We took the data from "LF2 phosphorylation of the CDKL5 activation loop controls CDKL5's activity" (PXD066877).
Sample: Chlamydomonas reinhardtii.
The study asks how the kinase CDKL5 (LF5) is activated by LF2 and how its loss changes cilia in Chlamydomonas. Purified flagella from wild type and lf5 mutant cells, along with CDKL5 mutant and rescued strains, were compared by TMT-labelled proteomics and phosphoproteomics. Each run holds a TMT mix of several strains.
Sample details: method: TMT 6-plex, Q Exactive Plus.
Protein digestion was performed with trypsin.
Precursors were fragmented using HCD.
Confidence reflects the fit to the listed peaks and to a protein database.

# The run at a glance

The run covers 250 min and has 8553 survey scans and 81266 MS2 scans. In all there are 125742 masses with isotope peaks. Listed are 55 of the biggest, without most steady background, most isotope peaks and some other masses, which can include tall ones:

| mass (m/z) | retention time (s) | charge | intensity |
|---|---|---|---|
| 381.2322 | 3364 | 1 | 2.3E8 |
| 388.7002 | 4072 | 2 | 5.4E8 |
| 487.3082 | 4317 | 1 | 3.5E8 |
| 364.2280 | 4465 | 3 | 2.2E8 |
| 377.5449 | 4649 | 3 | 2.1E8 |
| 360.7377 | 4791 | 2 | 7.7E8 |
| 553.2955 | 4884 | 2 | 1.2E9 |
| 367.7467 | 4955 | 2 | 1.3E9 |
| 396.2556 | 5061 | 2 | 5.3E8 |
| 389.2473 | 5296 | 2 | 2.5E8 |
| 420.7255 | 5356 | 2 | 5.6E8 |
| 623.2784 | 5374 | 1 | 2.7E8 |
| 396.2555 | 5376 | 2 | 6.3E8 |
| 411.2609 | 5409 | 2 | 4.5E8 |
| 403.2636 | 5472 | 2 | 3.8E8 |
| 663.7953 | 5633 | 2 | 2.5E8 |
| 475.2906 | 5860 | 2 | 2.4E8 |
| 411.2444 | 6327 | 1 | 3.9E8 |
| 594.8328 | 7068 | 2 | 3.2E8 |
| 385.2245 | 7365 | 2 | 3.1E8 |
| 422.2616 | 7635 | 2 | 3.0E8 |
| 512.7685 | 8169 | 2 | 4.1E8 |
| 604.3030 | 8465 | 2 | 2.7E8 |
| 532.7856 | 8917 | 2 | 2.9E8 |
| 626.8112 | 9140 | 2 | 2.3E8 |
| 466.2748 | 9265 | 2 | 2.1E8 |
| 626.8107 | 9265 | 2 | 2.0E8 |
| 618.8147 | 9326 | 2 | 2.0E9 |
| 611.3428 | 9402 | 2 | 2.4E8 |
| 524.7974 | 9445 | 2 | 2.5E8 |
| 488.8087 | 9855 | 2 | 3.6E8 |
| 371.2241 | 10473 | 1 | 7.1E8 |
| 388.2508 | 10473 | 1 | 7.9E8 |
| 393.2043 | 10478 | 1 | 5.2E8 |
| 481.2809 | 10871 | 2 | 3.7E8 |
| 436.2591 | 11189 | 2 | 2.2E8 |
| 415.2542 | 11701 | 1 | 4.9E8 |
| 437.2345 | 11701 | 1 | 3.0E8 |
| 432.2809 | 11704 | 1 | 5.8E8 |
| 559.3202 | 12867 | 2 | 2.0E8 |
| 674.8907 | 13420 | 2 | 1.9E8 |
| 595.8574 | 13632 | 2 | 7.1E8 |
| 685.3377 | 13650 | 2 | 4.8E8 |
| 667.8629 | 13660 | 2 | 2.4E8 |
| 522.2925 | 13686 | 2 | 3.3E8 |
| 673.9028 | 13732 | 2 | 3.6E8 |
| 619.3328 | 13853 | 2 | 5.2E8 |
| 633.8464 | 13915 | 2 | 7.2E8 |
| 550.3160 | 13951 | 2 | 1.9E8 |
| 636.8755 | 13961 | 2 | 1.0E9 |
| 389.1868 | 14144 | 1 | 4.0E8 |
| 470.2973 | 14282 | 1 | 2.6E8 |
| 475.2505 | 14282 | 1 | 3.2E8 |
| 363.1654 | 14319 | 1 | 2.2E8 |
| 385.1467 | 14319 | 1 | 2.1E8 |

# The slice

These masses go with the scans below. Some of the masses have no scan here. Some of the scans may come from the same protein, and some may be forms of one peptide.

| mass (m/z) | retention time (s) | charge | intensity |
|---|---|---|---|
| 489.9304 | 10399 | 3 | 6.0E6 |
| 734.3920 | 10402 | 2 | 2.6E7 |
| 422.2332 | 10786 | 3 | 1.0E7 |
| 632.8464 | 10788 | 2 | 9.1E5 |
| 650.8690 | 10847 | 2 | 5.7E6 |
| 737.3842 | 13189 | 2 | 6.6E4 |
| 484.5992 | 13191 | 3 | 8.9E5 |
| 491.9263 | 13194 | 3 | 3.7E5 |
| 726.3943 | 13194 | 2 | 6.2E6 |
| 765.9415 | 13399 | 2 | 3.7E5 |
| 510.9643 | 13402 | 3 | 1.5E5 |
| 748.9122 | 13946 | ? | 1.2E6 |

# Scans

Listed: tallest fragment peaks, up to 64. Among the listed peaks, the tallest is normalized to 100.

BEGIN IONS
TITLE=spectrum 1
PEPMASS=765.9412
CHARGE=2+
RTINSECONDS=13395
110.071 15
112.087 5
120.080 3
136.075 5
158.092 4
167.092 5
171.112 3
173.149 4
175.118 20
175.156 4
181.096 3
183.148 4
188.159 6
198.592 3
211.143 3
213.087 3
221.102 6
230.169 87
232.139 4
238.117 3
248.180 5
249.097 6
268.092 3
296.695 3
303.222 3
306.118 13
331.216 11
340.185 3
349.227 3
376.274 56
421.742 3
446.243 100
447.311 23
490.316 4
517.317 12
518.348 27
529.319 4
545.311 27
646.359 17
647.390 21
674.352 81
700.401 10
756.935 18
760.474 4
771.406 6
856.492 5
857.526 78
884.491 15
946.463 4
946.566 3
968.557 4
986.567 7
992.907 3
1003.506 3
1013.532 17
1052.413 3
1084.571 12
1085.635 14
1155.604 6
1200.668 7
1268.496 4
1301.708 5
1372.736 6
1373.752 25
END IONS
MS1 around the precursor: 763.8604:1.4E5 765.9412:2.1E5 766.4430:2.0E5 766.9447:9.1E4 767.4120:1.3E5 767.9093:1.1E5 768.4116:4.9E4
Ion assignments:
ion	m/z
y1 +K[+229.1629]	376.27
y2 +A	447.31
y3 +A	518.35
y4 +Q[+0.9840]	647.39
y5 +I	760.47
y6 +P	857.53
y7 +E	986.57
y8 +V	1085.64
y9 +D	1200.67
b1 +[+229.1629]-T	331.22
b2 +D	446.24
b3 +V	545.31
b4 +E	674.35
b5 +P	771.41
b6 +I	884.49
b7 +Q[+0.9840]	1013.53
b8 +A	1084.57
b9 +A	1155.60
y7-H2O	968.56
a1	303.22
a3	517.32
a4	646.36
a6	856.49
precursor-H2O++	756.94
int(PI-CO)	183.15
int(PI)	211.14
int(EPI)	340.19
whole tag	230.17
Hits:
#1 [+229.1629]-TDVEPIQ[+0.9840]AAK[+229.1629] | 99%

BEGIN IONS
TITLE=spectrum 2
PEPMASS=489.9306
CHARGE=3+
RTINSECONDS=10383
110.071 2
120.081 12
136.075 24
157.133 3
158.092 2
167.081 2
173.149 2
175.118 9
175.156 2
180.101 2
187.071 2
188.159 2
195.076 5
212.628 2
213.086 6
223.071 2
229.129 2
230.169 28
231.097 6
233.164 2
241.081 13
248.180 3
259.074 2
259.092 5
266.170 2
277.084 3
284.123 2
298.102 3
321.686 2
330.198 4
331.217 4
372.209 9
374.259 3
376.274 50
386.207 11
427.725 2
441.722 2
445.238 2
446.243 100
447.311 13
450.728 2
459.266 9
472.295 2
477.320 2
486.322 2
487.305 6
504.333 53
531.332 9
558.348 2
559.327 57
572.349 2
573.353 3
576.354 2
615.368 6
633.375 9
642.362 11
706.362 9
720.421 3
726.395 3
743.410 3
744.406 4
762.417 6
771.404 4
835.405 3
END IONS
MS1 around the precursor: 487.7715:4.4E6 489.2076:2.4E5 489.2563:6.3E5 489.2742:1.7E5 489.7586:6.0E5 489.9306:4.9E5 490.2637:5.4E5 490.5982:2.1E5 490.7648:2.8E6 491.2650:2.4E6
Ion assignments:
ion	m/z
y1 +K[+229.1629]	376.27
y2 +A	447.31
y3 +G	504.33
y4 +E	633.38
y5 +E	762.42
b1 +[+229.1629]-T	331.22
b2 +D	446.24
b3 +I	559.33
b4 +M[+15.9949]	706.36
b5 +E	835.41
y3-H2O	486.32
y3-NH3	487.31
y4-H2O	615.37
y5-H2O	744.41
b4-CH4SO	642.36
b5-CH4SO	771.40
a3	531.33
int(EG)	187.07
int(EE-CO)	231.10
int(EE-H2O)	241.08
int(M[+15.9949]E-H2O)	259.07
int(EE)	259.09
int(M[+15.9949]E)	277.08
whole tag	230.17
Hits:
#1 [+229.1629]-TDIM[+15.9949]EEGAK[+229.1629] | 99%

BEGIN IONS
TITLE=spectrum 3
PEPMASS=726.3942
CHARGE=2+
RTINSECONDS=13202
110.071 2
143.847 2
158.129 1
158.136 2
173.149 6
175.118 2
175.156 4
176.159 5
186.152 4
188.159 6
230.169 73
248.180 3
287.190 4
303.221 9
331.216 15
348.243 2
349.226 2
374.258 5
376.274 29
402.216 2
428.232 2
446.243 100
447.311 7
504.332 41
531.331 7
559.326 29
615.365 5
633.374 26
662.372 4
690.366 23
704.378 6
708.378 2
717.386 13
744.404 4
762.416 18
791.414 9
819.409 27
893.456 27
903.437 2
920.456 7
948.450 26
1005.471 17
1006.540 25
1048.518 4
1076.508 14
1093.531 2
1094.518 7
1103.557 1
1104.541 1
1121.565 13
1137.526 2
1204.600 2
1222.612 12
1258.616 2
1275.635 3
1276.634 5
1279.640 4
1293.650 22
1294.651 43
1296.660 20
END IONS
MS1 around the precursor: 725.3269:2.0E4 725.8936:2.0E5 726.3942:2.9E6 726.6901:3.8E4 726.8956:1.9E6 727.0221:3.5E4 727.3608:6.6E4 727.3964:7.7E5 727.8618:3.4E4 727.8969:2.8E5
Against scan 2, the neutral mass is about 16.00 Da lighter. Shared peaks include that scan's b1, b2, b3, y1, y2, y3, y4 and y5. Moved by the same mass: scan 2's b4 to 690.37, b5 to 819.41.
Ion assignments:
ion	m/z
y1 +K[+229.1629]	376.27
y2 +A	447.31
y3 +G	504.33
y4 +E	633.37
y5 +E	762.42
y6 +M	893.46
y7 +I	1006.54
y8 +D	1121.57
b1 +[+229.1629]-T	331.22
b2 +D	446.24
b3 +I	559.33
b4 +M	690.37
b5 +E	819.41
b6 +E	948.45
b7 +G	1005.47
b8 +A	1076.51
y4-H2O	615.37
y5-H2O	744.40
y8-H2O	1103.56
y8-NH3	1104.54
b2-H2O	428.23
a1	303.22
a3	531.33
a4	662.37
a5	791.41
a6	920.46
a8	1048.52
precursor-H2O++	717.39
whole tag	230.17
Hits:
#1 [+229.1629]-TDIMEEGAK[+229.1629] | 99%

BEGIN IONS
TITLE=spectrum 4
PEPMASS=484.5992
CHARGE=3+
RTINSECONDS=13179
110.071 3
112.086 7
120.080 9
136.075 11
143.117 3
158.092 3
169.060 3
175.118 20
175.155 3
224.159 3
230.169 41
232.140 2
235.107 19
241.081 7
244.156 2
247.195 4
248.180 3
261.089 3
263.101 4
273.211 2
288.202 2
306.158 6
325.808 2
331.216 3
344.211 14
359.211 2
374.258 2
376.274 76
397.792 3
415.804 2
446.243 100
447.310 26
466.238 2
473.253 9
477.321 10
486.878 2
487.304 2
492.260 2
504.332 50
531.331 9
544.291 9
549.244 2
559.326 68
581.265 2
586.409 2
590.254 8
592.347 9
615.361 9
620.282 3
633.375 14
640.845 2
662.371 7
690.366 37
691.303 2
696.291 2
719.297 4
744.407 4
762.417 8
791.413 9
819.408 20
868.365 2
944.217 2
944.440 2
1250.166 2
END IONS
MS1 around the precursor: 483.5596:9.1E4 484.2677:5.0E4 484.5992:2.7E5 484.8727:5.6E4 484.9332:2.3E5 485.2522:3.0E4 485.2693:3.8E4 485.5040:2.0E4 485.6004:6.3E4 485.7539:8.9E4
Same neutral mass as scan 3, in a different charge state and at about the same time. The peaks in common include scan 3's b3, b4, b5, y1, y2, y3, y4 and y5.
Ion assignments:
ion	m/z
y1 +K[+229.1629]	376.27
y2 +A	447.31
y2++	224.16
y3 +G	504.33
y4 +E	633.38
y5 +E	762.42
b1 +[+229.1629]-T	331.22
b2 +D	446.24
b3 +I	559.33
b4 +M	690.37
b5 +E	819.41
y3-NH3	487.30
y3-NH3++	244.16
y4-H2O	615.36
y5-H2O	744.41
a3	531.33
a4	662.37
a5	791.41
int(ME)	261.09
whole tag	230.17
Hits:
#1 [+229.1629]-TDIMEEGAK[+229.1629] | 99%

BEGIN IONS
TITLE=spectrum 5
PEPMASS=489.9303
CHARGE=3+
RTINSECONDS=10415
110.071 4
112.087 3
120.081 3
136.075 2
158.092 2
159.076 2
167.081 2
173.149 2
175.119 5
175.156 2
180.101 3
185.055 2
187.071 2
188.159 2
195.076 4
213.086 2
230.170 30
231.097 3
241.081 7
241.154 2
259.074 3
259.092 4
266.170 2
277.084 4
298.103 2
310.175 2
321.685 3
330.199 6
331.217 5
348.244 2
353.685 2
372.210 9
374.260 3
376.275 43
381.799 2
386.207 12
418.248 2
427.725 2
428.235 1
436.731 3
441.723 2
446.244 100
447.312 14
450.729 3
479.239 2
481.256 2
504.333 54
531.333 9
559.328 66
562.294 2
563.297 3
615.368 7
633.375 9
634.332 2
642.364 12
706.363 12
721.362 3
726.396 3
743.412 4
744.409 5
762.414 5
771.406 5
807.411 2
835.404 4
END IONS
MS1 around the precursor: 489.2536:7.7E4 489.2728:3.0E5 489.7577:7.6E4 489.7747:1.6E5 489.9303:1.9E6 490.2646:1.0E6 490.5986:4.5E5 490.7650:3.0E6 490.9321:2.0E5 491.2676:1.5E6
Same precursor as scan 2. Recurring here: scan 2's b3, b4, b5, y1, y2, y3, y4 and y5.
Ion assignments:
ion	m/z
y1 +K[+229.1629]	376.28
y2 +A	447.31
y3 +G	504.33
y4 +E	633.38
y5 +E	762.41
b1 +[+229.1629]-T	331.22
b2 +D	446.24
b3 +I	559.33
b4 +M[+15.9949]	706.36
b5 +E	835.40
y4-H2O	615.37
y5-H2O	744.41
b2-H2O	428.24
b4-CH4SO	642.36
b5-CH4SO	771.41
a2	418.25
a3	531.33
a5	807.41
int(EG-CO)	159.08
int(EG)	187.07
int(EE-CO)	231.10
int(EE-H2O)	241.08
int(M[+15.9949]E-H2O)	259.07
int(EE)	259.09
int(M[+15.9949]E)	277.08
whole tag	230.17
Hits:
#1 [+229.1629]-TDIM[+15.9949]EEGAK[+229.1629] | 99%

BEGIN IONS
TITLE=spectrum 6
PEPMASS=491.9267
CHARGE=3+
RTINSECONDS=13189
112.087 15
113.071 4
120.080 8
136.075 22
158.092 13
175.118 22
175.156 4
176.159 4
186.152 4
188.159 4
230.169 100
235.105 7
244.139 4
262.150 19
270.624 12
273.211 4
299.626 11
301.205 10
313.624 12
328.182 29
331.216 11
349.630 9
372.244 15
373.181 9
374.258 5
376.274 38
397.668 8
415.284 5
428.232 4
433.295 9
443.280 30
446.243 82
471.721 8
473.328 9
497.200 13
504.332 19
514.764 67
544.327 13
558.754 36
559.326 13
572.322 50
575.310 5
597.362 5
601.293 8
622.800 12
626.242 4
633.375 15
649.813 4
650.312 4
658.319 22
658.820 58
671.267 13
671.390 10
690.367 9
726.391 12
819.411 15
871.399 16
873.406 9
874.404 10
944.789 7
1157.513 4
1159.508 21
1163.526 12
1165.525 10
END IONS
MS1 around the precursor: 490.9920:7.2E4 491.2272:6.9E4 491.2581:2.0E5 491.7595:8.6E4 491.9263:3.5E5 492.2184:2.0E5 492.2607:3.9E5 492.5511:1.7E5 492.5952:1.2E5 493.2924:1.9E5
Against scan 4, the neutral mass is about 21.98 Da heavier. Recurring here: that scan's b1, b2, b3, b4, b5, y1 and y3.
Ion assignments:
ion	m/z
y1 +K[+229.1629]	376.27
y3 +GA	504.33
y4++ +E[+21.9819]	328.18
y7++ +IME	514.76
b1 +[+229.1629]-T	331.22
b2 +D	446.24
b3 +I	559.33
b4 +M	690.37
b5 +E	819.41
b2-H2O	428.23
whole tag	230.17
Hits:
#1 [+229.1629]-TDIMEEGAK[+229.1629] with a sodium ion in place of a proton (+21.982 Da) (unlocalised) | 90%

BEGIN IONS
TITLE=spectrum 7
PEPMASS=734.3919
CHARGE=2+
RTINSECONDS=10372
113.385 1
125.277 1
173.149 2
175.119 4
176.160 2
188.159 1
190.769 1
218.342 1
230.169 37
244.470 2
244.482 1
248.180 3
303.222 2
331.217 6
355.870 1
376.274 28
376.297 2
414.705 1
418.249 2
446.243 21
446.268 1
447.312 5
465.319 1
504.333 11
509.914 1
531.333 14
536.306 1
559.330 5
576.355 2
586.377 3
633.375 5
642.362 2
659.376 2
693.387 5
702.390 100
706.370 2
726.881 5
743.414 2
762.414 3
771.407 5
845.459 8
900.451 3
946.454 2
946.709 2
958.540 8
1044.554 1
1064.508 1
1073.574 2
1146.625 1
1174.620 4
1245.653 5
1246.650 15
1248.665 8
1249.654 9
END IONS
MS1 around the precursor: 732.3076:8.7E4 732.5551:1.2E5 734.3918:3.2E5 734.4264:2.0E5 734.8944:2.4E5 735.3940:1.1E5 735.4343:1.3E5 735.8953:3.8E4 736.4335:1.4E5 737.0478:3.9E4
The same neutral mass as scan 5, at another charge. The peaks in common include scan 5's b1, b2, b3, y1, y2, y3, y4 and y5.
Ion assignments:
ion	m/z
y1 +K[+229.1629]	376.27
y2 +A	447.31
y3 +G	504.33
y4 +E	633.38
y5 +E	762.41
b1 +[+229.1629]-T	331.22
b2 +D	446.24
b3 +I	559.33
y6-CH4SO	845.46
y7-CH4SO	958.54
b4-CH4SO	642.36
b5-CH4SO	771.41
b6-CH4SO	900.45
a1	303.22
a2	418.25
a3	531.33
precursor-CH4SO++	702.39
whole tag	230.17
Hits:
#1 [+229.1629]-TDIM[+15.9949]EEGAK[+229.1629] | 99%

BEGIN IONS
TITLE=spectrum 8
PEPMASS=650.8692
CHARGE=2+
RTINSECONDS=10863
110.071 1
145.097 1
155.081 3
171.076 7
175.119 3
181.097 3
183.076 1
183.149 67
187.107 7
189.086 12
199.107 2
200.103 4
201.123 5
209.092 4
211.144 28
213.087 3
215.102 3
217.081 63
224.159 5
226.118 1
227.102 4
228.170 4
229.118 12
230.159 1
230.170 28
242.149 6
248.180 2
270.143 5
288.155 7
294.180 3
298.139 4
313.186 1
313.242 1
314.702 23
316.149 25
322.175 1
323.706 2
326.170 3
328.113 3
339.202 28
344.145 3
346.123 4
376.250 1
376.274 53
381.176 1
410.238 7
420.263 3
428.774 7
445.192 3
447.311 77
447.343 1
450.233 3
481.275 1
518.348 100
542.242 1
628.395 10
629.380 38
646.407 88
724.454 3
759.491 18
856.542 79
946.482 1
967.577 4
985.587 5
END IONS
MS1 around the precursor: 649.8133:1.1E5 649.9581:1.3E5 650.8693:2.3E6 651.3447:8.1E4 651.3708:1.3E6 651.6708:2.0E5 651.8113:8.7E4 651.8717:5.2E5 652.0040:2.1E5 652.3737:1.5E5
Relative to scan 1, the neutral mass is about 230.14 Da lighter. The peaks in common include that scan's y1, y2 and y3.
Ion assignments:
ion	m/z
y1 +K[+229.1629]	376.27
y2 +A	447.31
y3 +A	518.35
y4 +Q	646.41
y5 +I	759.49
y6 +P	856.54
y6++	428.77
y7 +E	985.59
b2 +TD	217.08
b3 +V	316.15
b4 +E	445.19
b5 +P	542.24
y4-H2O	628.40
y4-NH3	629.38
y6-NH3++	420.26
y7-H2O	967.58
b3-H2O	298.14
a2	189.09
a3	288.16
int(PI-CO)	183.15
int(DV-CO)	187.11
int(EP-CO)	199.11
int(QA)	200.10
int(VE-CO)	201.12
int(EP-H2O)	209.09
int(PI)	211.14
int(DV)	215.10
int(EP)	227.10
int(VE)	229.12
int(IQ)	242.15
int(IQA)	313.19
int(VEP)	326.17
int(PIQ)	339.20
int(DVE)	344.15
int(PIQA)	410.24
int(PIQAA)	481.28
whole tag	230.17
Hits:
#1 TDVEPIQAAK[+229.1629] | 99%

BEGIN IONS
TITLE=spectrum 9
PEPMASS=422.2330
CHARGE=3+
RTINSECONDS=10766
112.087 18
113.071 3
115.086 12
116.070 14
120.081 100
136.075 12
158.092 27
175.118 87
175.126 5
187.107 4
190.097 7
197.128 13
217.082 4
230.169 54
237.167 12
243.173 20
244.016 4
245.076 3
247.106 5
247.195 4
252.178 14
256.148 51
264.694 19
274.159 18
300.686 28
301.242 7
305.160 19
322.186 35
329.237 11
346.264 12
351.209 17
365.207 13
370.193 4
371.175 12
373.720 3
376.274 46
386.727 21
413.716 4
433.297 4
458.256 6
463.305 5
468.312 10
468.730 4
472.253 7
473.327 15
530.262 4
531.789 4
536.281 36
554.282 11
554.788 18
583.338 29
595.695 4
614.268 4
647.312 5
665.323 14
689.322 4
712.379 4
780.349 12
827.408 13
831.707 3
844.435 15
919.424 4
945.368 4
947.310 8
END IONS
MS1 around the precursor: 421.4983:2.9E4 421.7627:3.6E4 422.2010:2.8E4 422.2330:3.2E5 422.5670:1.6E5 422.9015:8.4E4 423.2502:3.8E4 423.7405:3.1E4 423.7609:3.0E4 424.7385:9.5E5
Ion assignments:
ion	m/z
y1 +R	175.12
y2 +F	322.19
y4 +DV	536.28
y5 +E	665.32
y6 +D	780.35
y7++ +R	468.73
b1 +[+229.1629]-V	329.24
b2++ +R	243.17
b3++ +D	300.69
b4++ +E	365.21
b5 +D	844.44
b6++ +V	472.25
y1-NH3	158.09
y2-NH3	305.16
y5-H2O	647.31
y7-NH3	919.42
b2-NH3	468.31
b3-NH3	583.34
b4-NH3	712.38
b5-NH3	827.41
b5-H2O++	413.72
a1	301.24
int(DE-CO)	217.08
int(DE)	245.08
imm R-NH3	112.09
imm F	120.08
whole tag	230.17
Hits:
#1 [+229.1629]-VRDEDVFR | 99%

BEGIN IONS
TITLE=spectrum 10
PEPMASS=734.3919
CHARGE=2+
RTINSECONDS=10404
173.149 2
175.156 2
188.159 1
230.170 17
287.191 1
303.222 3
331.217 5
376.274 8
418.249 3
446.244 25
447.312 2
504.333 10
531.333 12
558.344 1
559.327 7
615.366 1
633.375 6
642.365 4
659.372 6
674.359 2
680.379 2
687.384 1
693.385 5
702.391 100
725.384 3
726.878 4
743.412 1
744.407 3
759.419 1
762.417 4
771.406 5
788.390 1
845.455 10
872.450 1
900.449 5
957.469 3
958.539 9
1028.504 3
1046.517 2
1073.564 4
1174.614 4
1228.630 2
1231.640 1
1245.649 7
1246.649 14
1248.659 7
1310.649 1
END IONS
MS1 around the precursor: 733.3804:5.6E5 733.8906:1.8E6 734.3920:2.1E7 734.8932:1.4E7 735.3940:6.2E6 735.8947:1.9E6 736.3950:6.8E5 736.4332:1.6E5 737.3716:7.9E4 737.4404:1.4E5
The same precursor as scan 7. Shared peaks include scan 7's b1, b2, b3, y1, y2, y3, y4 and y5.
Ion assignments:
ion	m/z
y1 +K[+229.1629]	376.27
y2 +A	447.31
y3 +G	504.33
y4 +E	633.38
y5 +E	762.42
b1 +[+229.1629]-T	331.22
b2 +D	446.24
b3 +I	559.33
y4-H2O	615.37
y5-H2O	744.41
y6-CH4SO	845.46
y7-CH4SO	958.54
y8-CH4SO	1073.56
b4-CH4SO	642.37
b5-CH4SO	771.41
b6-CH4SO	900.45
b7-CH4SO	957.47
b8-CH4SO	1028.50
a1	303.22
a2	418.25
a3	531.33
precursor-CH4SO++	702.39
precursor-H2O++	725.38
whole tag	230.17
Hits:
#1 [+229.1629]-TDIM[+15.9949]EEGAK[+229.1629] | 99%

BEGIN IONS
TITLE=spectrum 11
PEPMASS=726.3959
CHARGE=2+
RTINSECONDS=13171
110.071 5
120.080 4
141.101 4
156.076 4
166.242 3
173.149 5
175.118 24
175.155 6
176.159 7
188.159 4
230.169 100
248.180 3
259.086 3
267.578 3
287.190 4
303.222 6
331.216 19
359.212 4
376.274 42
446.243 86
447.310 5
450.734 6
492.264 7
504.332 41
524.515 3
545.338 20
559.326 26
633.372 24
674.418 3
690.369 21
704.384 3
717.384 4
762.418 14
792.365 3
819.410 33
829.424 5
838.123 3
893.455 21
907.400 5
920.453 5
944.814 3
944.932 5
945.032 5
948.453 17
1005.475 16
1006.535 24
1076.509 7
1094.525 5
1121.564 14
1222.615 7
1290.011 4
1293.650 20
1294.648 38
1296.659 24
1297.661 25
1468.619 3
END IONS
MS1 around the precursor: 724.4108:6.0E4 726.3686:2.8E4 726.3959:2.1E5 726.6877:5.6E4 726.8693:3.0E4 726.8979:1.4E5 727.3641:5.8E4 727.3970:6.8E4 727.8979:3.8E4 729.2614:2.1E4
Same neutral mass as scan 4, at another charge and at about the same time. Shared peaks include scan 4's b3, b4, b5, y1, y2, y3, y4 and y5.
Ion assignments:
ion	m/z
y1 +K[+229.1629]	376.27
y2 +A	447.31
y3 +G	504.33
y4 +E	633.37
y5 +E	762.42
y6 +M	893.46
y7 +I	1006.54
y8 +D	1121.56
b1 +[+229.1629]-T	331.22
b2 +D	446.24
b3 +I	559.33
b4 +M	690.37
b5 +E	819.41
b6 +E	948.45
b7 +G	1005.48
b8 +A	1076.51
a1	303.22
a6	920.45
precursor-H2O++	717.38
whole tag	230.17
Hits:
#1 [+229.1629]-TDIMEEGAK[+229.1629] | 99%

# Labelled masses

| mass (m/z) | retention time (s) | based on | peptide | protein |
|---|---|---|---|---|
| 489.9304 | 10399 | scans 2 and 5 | [+229.1629]-TDIM[+15.9949]EEGAK[+229.1629] | ODA11 |
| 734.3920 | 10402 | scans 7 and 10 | [+229.1629]-TDIM[+15.9949]EEGAK[+229.1629] | ODA11 |
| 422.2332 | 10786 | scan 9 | [+229.1629]-VRDEDVFR | ODA11 |
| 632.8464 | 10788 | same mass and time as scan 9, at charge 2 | [+229.1629]-VRDEDVFR | ODA11 |
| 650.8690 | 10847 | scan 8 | TDVEPIQAAK[+229.1629] | ODA11 |
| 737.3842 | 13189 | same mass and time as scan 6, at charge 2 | [+229.1629]-TDIMEEGAK[+229.1629], carrying a sodium ion in place of a proton (+21.982 Da) at an undetermined site | ODA11 |
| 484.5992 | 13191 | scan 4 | [+229.1629]-TDIMEEGAK[+229.1629] | ODA11 |
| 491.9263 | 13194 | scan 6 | [+229.1629]-TDIMEEGAK[+229.1629] + a sodium ion in place of a proton (+21.982 Da) (site open) | ODA11 |
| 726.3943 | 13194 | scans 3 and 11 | [+229.1629]-TDIMEEGAK[+229.1629] | ODA11 |
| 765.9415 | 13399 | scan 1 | [+229.1629]-TDVEPIQ[+0.9840]AAK[+229.1629] | ODA11 |
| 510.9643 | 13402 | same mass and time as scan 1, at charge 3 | [+229.1629]-TDVEPIQ[+0.9840]AAK[+229.1629] | ODA11 |
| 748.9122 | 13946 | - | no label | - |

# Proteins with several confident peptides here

- Scans 1, 2, 3, 4, 5, 6, 7, 8, 9, 10 and 11: 3 peptides of Dynein alpha chain, flagellar outer arm (ODA11, Q39610). These scans cover residues 1053-1062, 1177-1185 and 1198-1205 of its 4499 residues.